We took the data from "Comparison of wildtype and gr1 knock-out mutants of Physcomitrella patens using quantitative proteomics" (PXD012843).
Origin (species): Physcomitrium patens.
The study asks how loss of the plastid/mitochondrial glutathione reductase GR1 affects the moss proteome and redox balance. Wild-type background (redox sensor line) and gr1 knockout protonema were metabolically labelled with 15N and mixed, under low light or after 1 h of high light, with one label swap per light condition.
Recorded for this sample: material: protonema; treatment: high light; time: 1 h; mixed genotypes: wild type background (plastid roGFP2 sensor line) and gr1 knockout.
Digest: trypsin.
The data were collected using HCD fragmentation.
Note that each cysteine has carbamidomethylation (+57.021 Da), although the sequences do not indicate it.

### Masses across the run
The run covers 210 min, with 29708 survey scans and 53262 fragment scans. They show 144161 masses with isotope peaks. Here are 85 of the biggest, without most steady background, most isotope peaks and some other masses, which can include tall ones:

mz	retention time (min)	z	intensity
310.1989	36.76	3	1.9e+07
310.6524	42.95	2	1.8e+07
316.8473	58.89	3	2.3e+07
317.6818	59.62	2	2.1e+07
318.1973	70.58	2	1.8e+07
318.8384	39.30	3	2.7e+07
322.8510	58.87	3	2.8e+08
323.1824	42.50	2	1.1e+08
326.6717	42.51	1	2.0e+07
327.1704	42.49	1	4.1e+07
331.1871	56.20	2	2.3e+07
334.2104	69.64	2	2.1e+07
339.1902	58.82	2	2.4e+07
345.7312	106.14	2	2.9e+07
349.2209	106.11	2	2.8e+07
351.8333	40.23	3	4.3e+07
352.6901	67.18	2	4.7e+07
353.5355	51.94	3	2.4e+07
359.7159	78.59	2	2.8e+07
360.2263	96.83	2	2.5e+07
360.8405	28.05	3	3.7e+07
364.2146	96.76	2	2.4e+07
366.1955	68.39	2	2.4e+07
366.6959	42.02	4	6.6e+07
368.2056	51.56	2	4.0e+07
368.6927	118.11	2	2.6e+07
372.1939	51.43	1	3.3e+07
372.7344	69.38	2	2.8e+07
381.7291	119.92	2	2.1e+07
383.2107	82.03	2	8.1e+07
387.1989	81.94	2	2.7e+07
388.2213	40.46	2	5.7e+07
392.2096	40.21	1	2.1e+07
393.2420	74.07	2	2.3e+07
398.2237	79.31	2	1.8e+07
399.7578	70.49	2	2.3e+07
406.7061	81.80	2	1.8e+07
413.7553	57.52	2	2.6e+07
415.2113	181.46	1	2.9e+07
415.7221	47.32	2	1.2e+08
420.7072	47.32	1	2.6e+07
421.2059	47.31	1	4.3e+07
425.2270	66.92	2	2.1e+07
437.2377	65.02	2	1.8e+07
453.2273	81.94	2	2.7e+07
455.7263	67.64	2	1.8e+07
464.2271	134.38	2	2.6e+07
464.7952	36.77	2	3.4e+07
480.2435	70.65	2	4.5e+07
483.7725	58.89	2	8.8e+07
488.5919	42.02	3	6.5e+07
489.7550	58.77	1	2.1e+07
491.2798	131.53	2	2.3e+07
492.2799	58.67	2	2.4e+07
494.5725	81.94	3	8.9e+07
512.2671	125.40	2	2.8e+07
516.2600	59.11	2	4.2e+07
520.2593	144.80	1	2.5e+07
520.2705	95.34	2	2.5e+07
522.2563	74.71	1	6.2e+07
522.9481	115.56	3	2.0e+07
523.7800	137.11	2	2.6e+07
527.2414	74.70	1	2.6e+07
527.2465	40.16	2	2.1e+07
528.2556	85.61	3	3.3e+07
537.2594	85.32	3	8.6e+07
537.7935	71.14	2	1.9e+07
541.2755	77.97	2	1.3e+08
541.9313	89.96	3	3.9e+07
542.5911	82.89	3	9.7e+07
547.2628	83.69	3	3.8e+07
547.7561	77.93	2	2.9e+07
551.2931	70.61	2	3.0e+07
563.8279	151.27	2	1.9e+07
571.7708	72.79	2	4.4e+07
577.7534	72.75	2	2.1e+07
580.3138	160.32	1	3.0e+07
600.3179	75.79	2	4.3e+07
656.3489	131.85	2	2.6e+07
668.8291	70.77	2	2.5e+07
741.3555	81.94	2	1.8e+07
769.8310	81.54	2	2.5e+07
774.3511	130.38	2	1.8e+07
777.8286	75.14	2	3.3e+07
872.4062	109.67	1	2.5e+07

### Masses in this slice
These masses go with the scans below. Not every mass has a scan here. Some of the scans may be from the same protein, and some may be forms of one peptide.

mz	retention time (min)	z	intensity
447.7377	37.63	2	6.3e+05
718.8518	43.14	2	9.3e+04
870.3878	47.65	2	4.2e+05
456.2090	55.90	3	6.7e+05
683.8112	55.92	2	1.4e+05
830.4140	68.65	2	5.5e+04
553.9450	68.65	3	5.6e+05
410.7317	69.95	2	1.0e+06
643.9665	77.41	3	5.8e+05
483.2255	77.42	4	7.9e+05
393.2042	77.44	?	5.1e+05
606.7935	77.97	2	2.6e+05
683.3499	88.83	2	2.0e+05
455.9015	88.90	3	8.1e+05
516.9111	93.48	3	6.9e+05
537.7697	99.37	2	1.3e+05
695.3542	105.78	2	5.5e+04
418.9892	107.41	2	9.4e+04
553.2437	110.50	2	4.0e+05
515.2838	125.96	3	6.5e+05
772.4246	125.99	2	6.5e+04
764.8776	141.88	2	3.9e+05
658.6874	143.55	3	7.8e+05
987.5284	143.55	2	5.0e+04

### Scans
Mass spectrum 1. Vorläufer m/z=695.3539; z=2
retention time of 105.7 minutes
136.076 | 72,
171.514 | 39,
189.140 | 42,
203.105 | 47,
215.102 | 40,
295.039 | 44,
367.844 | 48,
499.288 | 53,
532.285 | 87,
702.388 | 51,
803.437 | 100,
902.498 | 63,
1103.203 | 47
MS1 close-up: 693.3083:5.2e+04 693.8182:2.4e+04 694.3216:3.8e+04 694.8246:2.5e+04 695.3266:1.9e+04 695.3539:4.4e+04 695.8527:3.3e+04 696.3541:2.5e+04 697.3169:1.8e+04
Peptide: DVSGEVTAVGSNVR
Confidence: 90%
Source protein: Enoyl reductase (ER) domain-containing protein (LOC112291566, A9TL14)
Ion assignments: y5 532.285 | y7 702.388 | y8 803.437 | y9 902.498 | b2 215.102

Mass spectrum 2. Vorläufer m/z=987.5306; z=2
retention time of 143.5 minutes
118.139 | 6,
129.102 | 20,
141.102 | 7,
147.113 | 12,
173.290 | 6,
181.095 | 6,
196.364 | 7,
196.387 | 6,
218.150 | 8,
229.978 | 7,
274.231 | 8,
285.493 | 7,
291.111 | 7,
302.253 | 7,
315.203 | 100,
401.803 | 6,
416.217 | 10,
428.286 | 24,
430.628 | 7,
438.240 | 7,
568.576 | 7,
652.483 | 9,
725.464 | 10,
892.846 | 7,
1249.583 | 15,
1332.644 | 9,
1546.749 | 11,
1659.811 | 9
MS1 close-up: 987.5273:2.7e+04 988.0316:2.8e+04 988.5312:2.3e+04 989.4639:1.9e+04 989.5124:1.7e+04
Peptide: KTADLLSDEFEPTVIPAK
Confidence: 90%
Source protein: Calnexin (LOC112279926, A0A2K1KUN5)
Ion assignments: y1 147.113 | y2 218.150 | y3 315.203 | y4 428.286 | y7 725.464 | y12 1332.644 | b4 416.217 | b11 1249.583 | b14 1546.749 | y1-H2O 129.102

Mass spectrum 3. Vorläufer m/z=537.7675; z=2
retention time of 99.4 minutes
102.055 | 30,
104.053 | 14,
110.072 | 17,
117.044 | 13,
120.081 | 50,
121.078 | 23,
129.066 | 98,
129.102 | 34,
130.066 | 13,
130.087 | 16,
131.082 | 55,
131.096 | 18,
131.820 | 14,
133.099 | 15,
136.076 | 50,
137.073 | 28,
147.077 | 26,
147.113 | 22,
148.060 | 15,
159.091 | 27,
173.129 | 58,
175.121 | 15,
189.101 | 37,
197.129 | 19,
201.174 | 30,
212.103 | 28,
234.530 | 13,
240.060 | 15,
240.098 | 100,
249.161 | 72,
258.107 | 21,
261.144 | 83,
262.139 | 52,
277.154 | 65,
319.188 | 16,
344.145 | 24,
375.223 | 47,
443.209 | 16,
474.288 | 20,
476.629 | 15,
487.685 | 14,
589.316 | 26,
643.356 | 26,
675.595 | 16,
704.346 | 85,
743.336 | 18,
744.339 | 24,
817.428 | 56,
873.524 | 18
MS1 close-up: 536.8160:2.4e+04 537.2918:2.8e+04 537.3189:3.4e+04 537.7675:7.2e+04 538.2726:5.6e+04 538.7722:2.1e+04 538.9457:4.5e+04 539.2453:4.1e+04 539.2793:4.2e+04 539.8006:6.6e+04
Peptide: EQIDDVLDK
Confidence: 99%
Source protein: Calnexin (LOC112279926, A0A2K1KUN5)
Ion assignments: y1 147.113 | y2 262.139 | y3 375.223 | y4 474.288 | y5 589.316 | y6 704.346 | y7 817.428 | b2 258.107 | y1-H2O 129.102 | y1-NH3 130.087 | b2-H2O 240.098 | a1 102.055 | int. IDD 344.145

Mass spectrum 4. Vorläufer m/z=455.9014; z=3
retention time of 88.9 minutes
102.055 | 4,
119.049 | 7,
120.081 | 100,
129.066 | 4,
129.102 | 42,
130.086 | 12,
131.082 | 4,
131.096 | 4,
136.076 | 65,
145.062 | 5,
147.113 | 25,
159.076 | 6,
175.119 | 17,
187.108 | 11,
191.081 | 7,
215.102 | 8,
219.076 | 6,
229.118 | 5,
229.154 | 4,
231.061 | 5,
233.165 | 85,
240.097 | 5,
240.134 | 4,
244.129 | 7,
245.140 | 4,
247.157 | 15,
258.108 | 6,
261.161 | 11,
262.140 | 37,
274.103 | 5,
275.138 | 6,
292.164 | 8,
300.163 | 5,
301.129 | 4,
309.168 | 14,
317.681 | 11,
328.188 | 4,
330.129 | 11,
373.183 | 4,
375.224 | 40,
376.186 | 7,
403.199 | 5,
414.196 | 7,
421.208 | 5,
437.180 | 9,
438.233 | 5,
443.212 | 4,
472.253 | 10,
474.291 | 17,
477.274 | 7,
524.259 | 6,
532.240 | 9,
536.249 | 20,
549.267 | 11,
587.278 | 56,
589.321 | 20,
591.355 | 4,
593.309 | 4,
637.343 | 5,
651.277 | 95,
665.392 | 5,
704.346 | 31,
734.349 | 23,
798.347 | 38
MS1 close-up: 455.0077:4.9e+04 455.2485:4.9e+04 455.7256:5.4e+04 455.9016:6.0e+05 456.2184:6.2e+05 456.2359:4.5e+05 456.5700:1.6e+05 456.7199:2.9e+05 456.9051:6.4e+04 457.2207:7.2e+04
Against scan 3, this peptide measures about 291.16 Da heavier. The peaks in common include scan 3's y1, y2, y3, y4, y5 and y6. Shifted by that mass: that scan's b2 to 549.267 (b4 here).
Peptide: YKEQIDDVLDK
Confidence: 99%
Source protein: Calnexin (LOC112279926, A0A2K1KUN5)
Ion assignments: y1 147.113 | y2 262.140 | y3 375.224 | y4 474.291 | y5 589.321 | y6 704.346 | b2 292.164 | b3 421.208 | b4 549.267 | b4²⁺ 275.138 | y1-H2O 129.102 | y1-NH3 130.086 | y2-H2O 244.129 | y10-NH3²⁺ 593.309 | b3-H2O 403.199 | b4-NH3 532.240 | int. DVL 328.188 | int. DDV 330.129 | int. IDDV 443.212 | immonium E 102.055 | immonium Y 136.076
Apparently also in the isolation window: LFDVM[+15.9949]DR/2 at m/z 456.22, with y1 175.119 | b2 261.161 | b3 376.186 | y3 437.180 | y4 536.249 | y5 651.277 | y6 798.347

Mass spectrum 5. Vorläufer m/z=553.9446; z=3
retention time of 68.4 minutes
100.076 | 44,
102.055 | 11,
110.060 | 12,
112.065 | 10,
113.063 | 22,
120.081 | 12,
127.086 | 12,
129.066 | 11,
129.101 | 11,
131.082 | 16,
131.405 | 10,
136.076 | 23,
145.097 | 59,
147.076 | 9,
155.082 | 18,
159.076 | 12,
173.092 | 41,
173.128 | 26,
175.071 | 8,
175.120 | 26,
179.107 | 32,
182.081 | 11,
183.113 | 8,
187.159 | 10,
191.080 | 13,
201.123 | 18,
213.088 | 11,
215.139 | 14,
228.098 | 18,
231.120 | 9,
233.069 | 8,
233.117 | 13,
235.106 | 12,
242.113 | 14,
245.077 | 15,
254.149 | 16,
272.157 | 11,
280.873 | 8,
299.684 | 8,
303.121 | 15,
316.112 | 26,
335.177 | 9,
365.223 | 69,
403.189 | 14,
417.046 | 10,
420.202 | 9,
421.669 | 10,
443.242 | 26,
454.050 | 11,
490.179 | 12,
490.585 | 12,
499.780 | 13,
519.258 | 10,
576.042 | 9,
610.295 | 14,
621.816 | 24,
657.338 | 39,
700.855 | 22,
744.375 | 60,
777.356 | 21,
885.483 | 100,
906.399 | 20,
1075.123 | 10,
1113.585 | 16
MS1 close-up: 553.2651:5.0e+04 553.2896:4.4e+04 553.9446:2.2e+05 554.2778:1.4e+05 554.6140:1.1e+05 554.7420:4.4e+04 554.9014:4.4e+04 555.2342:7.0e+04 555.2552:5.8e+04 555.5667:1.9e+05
Peptide: ATSSAEDIPNKELER
Confidence: 99%
Source protein: Uncharacterized protein (LOC112295030, A0A2K1J055)
Ion assignments: y1 175.120 | y7 885.483 | y7²⁺ 443.242 | y8²⁺ 499.780 | y9 1113.585 | y10²⁺ 621.816 | y11²⁺ 657.338 | y12²⁺ 700.855 | y13²⁺ 744.375 | b2 173.092 | b2-H2O 155.082 | b3-H2O 242.113 | a2 145.097 | int. AED 316.112 | immonium E 102.055

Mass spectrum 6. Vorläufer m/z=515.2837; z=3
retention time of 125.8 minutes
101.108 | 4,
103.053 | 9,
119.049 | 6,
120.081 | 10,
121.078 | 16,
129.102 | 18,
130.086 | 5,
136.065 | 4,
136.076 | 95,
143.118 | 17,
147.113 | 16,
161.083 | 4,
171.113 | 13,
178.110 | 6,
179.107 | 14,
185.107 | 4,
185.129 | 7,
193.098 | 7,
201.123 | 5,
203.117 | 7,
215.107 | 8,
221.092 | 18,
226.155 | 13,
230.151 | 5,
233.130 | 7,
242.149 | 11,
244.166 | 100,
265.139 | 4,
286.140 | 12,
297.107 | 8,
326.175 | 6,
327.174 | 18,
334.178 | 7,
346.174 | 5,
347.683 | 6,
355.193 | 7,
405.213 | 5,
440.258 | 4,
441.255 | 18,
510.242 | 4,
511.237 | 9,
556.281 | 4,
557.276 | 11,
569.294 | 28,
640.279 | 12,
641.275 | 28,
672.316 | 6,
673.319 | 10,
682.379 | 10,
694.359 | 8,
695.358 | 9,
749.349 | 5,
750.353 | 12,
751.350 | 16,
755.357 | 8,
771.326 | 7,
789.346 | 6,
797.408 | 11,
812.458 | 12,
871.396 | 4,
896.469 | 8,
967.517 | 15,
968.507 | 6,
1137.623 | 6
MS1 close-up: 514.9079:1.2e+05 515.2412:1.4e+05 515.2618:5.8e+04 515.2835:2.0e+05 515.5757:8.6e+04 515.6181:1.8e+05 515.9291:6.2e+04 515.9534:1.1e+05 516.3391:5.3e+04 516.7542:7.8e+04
Peptide: YGIAVDLPEKVDPK
Confidence: 90%
Source protein: Calnexin (LOC112279926, A0A2K1KUN5)
Ion assignments: y1 147.113 | y2 244.166 | y7 812.458 | b2 221.092 | b3 334.178 | b4 405.213 | y1-H2O 129.102 | y1-NH3 130.086 | y2-H2O 226.155 | y13-NH3²⁺ 682.379 | a2 193.098 | int. GIA 242.149 | int. AVD 286.140 | int. PEKVD 569.294 | immonium K 101.108 | immonium Y 136.076

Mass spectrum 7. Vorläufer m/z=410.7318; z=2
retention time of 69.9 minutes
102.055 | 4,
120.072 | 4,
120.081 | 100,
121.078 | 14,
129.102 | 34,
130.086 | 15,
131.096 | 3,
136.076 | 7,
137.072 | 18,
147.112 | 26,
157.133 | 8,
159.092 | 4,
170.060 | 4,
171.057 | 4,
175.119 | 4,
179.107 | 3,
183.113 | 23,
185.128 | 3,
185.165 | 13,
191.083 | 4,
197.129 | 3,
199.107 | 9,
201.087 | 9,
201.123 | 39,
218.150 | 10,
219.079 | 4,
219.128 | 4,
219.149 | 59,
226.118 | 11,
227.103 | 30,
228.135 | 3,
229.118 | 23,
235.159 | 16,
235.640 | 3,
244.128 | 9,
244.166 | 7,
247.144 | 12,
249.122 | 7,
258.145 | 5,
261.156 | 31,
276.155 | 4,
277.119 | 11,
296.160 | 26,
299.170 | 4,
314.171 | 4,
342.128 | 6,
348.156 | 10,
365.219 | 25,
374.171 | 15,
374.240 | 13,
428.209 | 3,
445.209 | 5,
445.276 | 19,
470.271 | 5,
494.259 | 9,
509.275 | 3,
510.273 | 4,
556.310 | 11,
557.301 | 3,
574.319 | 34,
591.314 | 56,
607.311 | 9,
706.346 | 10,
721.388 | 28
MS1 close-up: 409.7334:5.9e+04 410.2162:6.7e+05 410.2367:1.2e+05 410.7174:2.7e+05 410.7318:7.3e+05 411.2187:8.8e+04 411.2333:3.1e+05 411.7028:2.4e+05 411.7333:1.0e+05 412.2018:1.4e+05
Peptide: VFEALNK
Confidence: 99%
Source protein: Calnexin (LOC112279926, A0A2K1KUN5)
Ion assignments: y1 147.112 | y2 261.156 | y3 374.240 | y4 445.276 | y5 574.319 | y6 721.388 | b2 247.144 | y1-H2O 129.102 | y1-NH3 130.086 | y2-NH3 244.128 | y5-H2O 556.310 | a2 219.149 | int. EAL-H2O 296.160 | int. ALN 299.170 | int. EAL 314.171 | int. FEA 348.156 | immonium E 102.055 | immonium F 120.081

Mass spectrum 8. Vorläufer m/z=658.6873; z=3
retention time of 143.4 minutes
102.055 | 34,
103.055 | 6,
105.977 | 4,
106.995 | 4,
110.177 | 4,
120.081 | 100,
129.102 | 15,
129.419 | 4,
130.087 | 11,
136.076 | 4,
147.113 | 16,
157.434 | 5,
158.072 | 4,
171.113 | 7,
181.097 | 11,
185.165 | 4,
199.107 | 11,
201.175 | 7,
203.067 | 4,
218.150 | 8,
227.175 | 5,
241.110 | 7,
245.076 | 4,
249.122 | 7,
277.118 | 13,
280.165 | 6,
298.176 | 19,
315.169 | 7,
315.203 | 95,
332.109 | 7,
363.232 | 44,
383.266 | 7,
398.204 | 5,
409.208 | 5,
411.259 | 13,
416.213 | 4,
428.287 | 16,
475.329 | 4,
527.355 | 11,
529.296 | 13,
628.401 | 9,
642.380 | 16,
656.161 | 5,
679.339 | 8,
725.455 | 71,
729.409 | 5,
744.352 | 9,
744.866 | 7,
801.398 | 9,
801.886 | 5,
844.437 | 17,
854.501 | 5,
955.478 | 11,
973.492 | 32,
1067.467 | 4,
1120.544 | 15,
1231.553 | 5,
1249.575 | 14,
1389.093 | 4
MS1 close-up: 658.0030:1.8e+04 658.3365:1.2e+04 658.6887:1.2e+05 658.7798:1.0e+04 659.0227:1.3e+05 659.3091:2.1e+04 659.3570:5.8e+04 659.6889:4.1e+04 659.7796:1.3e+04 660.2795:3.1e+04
The same neutral mass as scan 2, in a different charge state and at about the same time. The peaks in common include scan 2's b4, b11, y1, y2, y3, y4 and y7.
Peptide: KTADLLSDEFEPTVIPAK
Confidence: 99%
Source protein: Calnexin (LOC112279926, A0A2K1KUN5)
Ion assignments: y1 147.113 | y2 218.150 | y3 315.203 | y4 428.287 | y5 527.355 | y6 628.401 | y7 725.455 | y7²⁺ 363.232 | y8 854.501 | b4 416.213 | b5 529.296 | b6 642.380 | b7 729.409 | b8 844.437 | b9 973.492 | b10 1120.544 | b11 1249.575 | y1-H2O 129.102 | y1-NH3 130.087 | y3-NH3 298.176 | y4-NH3 411.259 | b4-H2O 398.204 | b9-H2O 955.478 | int. PT-CO 171.113 | int. PT-H2O 181.097 | int. PT 199.107 | int. SD 203.067 | int. LL 227.175 | int. DE 245.076 | int. EF-CO 249.122 | int. EF 277.118 | int. SDE 332.109 | immonium E 102.055 | immonium F 120.081

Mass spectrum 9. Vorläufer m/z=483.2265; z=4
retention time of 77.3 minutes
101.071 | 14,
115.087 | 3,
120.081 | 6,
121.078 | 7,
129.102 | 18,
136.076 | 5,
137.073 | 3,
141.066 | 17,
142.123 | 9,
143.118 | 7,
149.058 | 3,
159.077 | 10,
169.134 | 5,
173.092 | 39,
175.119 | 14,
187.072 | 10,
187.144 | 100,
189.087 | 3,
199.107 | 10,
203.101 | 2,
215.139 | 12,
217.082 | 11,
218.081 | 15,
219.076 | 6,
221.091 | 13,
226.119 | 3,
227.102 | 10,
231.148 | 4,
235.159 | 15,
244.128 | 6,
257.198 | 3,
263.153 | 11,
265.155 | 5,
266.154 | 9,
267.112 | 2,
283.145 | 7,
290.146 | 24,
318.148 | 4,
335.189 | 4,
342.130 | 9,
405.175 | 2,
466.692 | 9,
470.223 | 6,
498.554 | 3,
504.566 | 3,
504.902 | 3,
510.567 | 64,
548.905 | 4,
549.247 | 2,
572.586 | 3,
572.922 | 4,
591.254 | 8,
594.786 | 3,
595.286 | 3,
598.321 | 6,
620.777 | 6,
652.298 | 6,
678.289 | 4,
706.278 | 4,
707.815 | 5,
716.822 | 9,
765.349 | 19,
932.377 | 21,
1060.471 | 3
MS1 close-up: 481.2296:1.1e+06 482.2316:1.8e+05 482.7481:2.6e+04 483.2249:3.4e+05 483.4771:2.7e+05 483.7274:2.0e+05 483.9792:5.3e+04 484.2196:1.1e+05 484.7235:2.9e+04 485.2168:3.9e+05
Peptide: TIADPEDKKPEDWDDR
Confidence: 99%
Source protein: Calnexin (LOC112279926, A0A2K1KUN5)
Ion assignments: y1 175.119 | y2 290.146 | y3 405.175 | y4 591.254 | y5 706.278 | y7 932.377 | y7²⁺ 466.692 | y8 1060.471 | y9²⁺ 594.786 | y10²⁺ 652.298 | y11²⁺ 716.822 | y12²⁺ 765.349 | y12³⁺ 510.567 | y13³⁺ 548.905 | y14³⁺ 572.586 | b2 215.139 | y11-H2O²⁺ 707.815 | a2 187.144 | int. AD-CO 159.077 | int. AD 187.072 | int. PE-CO 199.107 | int. PE 227.102 | int. DK 244.128 | int. KK 257.198 | int. DPE 342.130 | int. PEDK 470.223 | int. PEDKK 598.321 | y14³⁺ 13C 572.922 | y9²⁺ 13C 595.286

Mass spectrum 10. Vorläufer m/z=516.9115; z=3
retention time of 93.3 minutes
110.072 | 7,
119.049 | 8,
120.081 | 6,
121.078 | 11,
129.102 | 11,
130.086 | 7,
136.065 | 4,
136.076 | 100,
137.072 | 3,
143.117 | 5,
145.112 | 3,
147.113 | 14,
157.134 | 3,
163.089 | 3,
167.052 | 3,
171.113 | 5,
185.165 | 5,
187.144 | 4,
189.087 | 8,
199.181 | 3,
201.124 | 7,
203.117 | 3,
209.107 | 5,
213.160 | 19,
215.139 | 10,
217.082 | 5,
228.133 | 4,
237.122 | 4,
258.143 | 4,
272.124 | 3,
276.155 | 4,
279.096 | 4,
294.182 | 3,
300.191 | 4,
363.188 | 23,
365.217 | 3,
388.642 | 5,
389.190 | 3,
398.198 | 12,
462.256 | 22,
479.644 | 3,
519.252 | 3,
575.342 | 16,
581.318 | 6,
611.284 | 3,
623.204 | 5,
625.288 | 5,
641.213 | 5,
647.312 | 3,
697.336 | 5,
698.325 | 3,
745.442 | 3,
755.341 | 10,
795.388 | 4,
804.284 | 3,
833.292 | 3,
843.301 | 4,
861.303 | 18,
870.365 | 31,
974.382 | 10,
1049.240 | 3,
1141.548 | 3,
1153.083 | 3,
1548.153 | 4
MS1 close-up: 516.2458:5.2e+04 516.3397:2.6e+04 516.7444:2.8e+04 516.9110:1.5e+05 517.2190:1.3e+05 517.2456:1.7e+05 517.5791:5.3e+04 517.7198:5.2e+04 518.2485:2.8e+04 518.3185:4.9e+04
Peptide: SEGHDDYGLLVSEK
Confidence: 99%
Source protein: Calnexin (LOC112279926, A0A2K1KUN5)
Ion assignments: y1 147.113 | y2 276.155 | y3 363.188 | y4 462.256 | y5 575.342 | y7 745.442 | b2 217.082 | b6 641.213 | b7 804.284 | b8 861.303 | b9 974.382 | y1-H2O 129.102 | y1-NH3 130.086 | y2-H2O 258.143 | b6-H2O 623.204 | b8-H2O 843.301 | a2 189.087 | int. GL-CO 143.117 | int. GL 171.113 | int. LV-CO 185.165 | int. LV 213.160 | int. DY 279.096 | int. LVS 300.191 | immonium H 110.072 | immonium Y 136.076

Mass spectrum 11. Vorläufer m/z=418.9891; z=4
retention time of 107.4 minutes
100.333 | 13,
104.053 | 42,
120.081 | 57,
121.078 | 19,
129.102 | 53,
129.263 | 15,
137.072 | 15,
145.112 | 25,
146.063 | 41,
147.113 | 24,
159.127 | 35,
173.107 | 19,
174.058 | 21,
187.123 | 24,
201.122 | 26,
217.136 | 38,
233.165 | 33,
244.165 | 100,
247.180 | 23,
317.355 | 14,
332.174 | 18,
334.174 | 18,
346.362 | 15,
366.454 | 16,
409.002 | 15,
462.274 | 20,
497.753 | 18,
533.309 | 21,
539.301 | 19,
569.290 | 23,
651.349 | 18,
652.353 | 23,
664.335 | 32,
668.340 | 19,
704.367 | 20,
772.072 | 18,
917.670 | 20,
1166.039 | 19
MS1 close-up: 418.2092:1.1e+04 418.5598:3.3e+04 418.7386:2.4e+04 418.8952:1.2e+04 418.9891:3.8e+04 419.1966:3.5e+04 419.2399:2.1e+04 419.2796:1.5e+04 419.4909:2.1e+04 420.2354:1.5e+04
Peptide: KYGIAVDLPEKVDPK via the M+1 peak
Confidence: 85%
Alternatives: another sequence or form (confidence 15%)
Source protein: Calnexin (LOC112279926, A0A2K1KUN5)
Ion assignments: y1 147.113 | y2 244.165 | b4 462.274 | b5 533.309 | y1-H2O 129.102

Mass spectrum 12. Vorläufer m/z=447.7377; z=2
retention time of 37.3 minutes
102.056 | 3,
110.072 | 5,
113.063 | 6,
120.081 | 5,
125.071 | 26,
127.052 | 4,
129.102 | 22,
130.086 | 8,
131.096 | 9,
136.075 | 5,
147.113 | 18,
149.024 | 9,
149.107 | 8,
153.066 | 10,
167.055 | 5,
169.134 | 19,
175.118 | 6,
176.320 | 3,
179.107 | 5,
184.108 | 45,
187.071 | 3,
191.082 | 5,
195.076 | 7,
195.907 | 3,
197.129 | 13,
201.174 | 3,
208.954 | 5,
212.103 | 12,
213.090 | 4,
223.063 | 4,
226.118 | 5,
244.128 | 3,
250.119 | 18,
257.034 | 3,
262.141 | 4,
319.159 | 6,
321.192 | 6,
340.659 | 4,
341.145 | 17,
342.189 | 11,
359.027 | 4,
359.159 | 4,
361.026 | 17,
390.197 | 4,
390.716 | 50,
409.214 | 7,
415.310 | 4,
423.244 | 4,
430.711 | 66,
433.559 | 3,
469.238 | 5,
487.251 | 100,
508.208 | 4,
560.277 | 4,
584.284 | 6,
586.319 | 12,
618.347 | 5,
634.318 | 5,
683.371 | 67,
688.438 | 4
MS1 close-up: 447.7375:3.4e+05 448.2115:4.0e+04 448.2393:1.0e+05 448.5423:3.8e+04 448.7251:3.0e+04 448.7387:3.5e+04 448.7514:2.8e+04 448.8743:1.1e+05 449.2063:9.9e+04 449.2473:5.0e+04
Peptide: NPPVPAGDK
Confidence: 99%
Source protein: Calnexin (LOC112279926, A0A2K1KUN5)
Ion assignments: y1 147.113 | y2 262.141 | y3 319.159 | y4 390.197 | y5 487.251 | y5²⁺ 244.128 | y6 586.319 | y7 683.371 | y7²⁺ 342.189 | y8²⁺ 390.716 | b2 212.103 | y1-H2O 129.102 | y1-NH3 130.086 | y5-H2O 469.238 | b2-NH3 195.076 | a2 184.108 | int. PV-CO 169.134 | int. PV 197.129 | int. PAG 226.118 | int. PAGD 341.145

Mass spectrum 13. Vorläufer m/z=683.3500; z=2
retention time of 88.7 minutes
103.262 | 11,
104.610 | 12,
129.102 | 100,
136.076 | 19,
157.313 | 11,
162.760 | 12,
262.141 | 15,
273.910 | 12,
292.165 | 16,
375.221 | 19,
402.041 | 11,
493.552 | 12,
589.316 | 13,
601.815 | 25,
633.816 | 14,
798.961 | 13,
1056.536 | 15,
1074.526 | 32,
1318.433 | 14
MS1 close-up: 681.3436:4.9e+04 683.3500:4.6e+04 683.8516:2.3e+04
Same neutral mass as scan 4, in a different charge state and at about the same time. Recurring here: scan 4's b2, y2, y3 and y5.
Peptide: YKEQIDDVLDK
Confidence: 99%
Source protein: Calnexin (LOC112279926, A0A2K1KUN5)
Ion assignments: y2 262.141 | y3 375.221 | y5 589.316 | y9 1074.526 | y10²⁺ 601.815 | b2 292.165 | y1-H2O 129.102 | immonium Y 136.076

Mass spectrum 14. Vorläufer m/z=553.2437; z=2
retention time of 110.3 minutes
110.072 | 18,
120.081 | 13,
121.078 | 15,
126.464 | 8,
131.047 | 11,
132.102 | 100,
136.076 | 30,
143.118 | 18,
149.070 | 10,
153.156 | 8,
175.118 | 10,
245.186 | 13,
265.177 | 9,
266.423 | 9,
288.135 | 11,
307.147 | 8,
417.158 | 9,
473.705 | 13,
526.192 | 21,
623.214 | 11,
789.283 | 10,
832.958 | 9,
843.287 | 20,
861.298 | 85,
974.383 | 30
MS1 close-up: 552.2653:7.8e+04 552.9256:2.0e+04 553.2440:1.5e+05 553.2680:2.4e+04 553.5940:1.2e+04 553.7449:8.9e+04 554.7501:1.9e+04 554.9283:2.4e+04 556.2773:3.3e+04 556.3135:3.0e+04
Compared with scan 10, the neutral mass is about 443.24 Da lighter. The peaks in common include that scan's b8 and b9. Shifted by that mass: that scan's y5 to 132.102 (y1 here).
Peptide: SEGHDDYGLL
Confidence: 60%
Alternatives: another sequence or form (confidence 40%)
Source protein: Calnexin (LOC112279926, A0A2K1KUN5), if the peptide is right
Ion assignments: y1 132.102 | y2 245.186 | b5 526.192 | b8 861.298 | b9 974.383 | b6-H2O 623.214 | b8-H2O 843.287 | immonium H 110.072 | immonium Y 136.076

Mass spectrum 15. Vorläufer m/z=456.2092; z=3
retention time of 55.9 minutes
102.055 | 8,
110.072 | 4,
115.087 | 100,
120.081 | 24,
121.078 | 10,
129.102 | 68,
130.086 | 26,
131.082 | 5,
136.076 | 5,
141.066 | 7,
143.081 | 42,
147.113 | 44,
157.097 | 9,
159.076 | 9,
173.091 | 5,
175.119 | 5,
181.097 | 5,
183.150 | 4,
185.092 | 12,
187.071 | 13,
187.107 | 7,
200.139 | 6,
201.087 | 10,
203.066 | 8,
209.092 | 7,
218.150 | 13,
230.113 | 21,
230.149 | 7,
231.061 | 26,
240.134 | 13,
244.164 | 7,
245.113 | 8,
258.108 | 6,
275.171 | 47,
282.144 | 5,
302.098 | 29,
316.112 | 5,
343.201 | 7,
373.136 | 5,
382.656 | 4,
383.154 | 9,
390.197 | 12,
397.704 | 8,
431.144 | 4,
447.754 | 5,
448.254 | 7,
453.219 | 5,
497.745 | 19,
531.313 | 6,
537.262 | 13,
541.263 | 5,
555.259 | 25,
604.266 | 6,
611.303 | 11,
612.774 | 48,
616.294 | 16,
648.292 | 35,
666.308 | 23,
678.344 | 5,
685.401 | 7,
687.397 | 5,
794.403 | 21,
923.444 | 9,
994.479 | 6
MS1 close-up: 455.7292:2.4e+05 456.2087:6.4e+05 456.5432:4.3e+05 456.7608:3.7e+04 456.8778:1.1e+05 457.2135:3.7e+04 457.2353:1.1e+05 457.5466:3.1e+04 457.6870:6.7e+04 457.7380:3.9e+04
Peptide: AADDAEKEFDGAK
Confidence: 99%
Source protein: Uncharacterized protein (LOC112295030, A0A2K1J055)
Ion assignments: y1 147.113 | y2 218.150 | y3 275.171 | y4 390.197 | y5 537.262 | y6 666.308 | y7 794.403 | y7²⁺ 397.704 | y8 923.444 | y9 994.479 | y9²⁺ 497.745 | y10²⁺ 555.259 | y11²⁺ 612.774 | y12²⁺ 648.292 | b2 143.081 | b3 258.108 | b4 373.136 | y1-H2O 129.102 | y1-NH3 130.086 | y2-H2O 200.139 | y8-H2O²⁺ 453.219 | y11-NH3²⁺ 604.266 | a2 115.087 | a3 230.113 | int. AD-CO 159.076 | int. AE-CO 173.091 | int. AD 187.071 | int. AE 201.087 | int. DD-CO 203.066 | int. DD 231.061 | int. ADD 302.098 | int. DAE 316.112 | int. DDAE 431.144 | immonium E 102.055 | immonium F 120.081

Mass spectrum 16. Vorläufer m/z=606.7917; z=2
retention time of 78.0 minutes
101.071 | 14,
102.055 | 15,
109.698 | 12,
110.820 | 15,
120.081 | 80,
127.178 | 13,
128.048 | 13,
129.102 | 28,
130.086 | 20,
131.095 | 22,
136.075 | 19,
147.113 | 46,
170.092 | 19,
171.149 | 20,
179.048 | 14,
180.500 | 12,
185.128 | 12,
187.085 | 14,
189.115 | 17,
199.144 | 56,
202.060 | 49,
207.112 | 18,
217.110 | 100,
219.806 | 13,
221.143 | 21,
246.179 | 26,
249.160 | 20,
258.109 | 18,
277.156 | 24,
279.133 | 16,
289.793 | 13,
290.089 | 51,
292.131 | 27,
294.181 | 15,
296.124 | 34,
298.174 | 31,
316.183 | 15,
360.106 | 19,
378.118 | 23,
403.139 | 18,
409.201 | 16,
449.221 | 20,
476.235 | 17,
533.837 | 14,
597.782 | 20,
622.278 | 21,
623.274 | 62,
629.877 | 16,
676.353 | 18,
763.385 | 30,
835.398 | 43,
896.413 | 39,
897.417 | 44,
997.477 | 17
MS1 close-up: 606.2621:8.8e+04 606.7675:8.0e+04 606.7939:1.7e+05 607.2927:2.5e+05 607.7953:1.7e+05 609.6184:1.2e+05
Peptide: QSFSSTVDDVK
Confidence: 99%
Source protein: Uncharacterized protein (LOC112295030, A0A2K1J055)
Ion assignments: y1 147.113 | y2 246.179 | y4 476.235 | y6 676.353 | y7 763.385 | y9 997.477 | y1-H2O 129.102 | y1-NH3 130.086 | a1 101.071 | precursor-H2O²⁺ 597.782 | immonium F 120.081

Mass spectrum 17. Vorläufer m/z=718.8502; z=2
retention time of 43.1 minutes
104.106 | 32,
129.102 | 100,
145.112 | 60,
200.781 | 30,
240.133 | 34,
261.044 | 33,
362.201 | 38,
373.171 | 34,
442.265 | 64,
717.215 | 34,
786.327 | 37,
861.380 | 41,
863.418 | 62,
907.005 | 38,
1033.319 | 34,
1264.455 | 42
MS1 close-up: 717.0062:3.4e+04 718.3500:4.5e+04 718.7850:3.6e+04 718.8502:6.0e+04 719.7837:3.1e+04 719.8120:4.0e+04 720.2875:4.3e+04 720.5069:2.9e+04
Peptide: KEDTVTADDVSGAK via the M+1 peak
Confidence: 60%
Alternatives: another sequence or form (confidence 40%)
Source protein: Calnexin (LOC112279926, A0A2K1KUN5), if the peptide is right
Ion assignments: y4 362.201 | y9 863.418 | b3 373.171 | y1-H2O 129.102 | b2-H2O 240.133

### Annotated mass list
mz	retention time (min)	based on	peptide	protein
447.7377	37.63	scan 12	NPPVPAGDK	Calnexin (A0A2K1KUN5)
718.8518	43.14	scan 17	KEDTVTADDVSGAK via the M+1 peak (uncertain)	Calnexin (A0A2K1KUN5), if the peptide is right
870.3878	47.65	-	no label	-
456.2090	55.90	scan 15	AADDAEKEFDGAK	Uncharacterized protein (A0A2K1J055)
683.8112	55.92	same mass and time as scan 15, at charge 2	AADDAEKEFDGAK	Uncharacterized protein (A0A2K1J055)
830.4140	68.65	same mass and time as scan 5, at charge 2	ATSSAEDIPNKELER	Uncharacterized protein (A0A2K1J055)
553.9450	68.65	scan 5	ATSSAEDIPNKELER	Uncharacterized protein (A0A2K1J055)
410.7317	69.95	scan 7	VFEALNK	Calnexin (A0A2K1KUN5)
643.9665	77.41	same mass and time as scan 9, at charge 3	TIADPEDKKPEDWDDR	Calnexin (A0A2K1KUN5)
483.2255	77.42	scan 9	TIADPEDKKPEDWDDR	Calnexin (A0A2K1KUN5)
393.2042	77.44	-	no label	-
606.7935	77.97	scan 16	QSFSSTVDDVK	Uncharacterized protein (A0A2K1J055)
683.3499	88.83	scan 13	YKEQIDDVLDK	Calnexin (A0A2K1KUN5)
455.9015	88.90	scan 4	YKEQIDDVLDK	Calnexin (A0A2K1KUN5)
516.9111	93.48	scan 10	SEGHDDYGLLVSEK	Calnexin (A0A2K1KUN5)
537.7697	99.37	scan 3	EQIDDVLDK	Calnexin (A0A2K1KUN5)
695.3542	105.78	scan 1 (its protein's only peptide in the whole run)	DVSGEVTAVGSNVR	Enoyl reductase (ER) domain-containing protein (A9TL14) (rests on one peptide)
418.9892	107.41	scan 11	KYGIAVDLPEKVDPK via the M+1 peak	Calnexin (A0A2K1KUN5)
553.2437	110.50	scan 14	SEGHDDYGLL (uncertain)	Calnexin (A0A2K1KUN5), if the peptide is right
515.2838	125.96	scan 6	YGIAVDLPEKVDPK	Calnexin (A0A2K1KUN5)
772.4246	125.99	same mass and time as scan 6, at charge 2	YGIAVDLPEKVDPK	Calnexin (A0A2K1KUN5)
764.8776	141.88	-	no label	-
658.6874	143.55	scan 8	KTADLLSDEFEPTVIPAK	Calnexin (A0A2K1KUN5)
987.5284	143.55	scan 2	KTADLLSDEFEPTVIPAK	Calnexin (A0A2K1KUN5)

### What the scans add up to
- Scans 2, 3, 4, 6, 7, 8, 9, 10, 11, 12 and 13: 9 peptides of Calnexin (LOC112279926, A0A2K1KUN5). These scans cover residues 62-75, 78-92, 172-180, 205-238, 436-442 and 452-462 of its 549 residues. Scans 14 and 17 may belong here too.
- Scans 5, 15 and 16: 3 peptides of Uncharacterized protein (LOC112295030, A0A2K1J055). These scans cover residues 94-106, 129-139 and 145-159 of its 348 residues.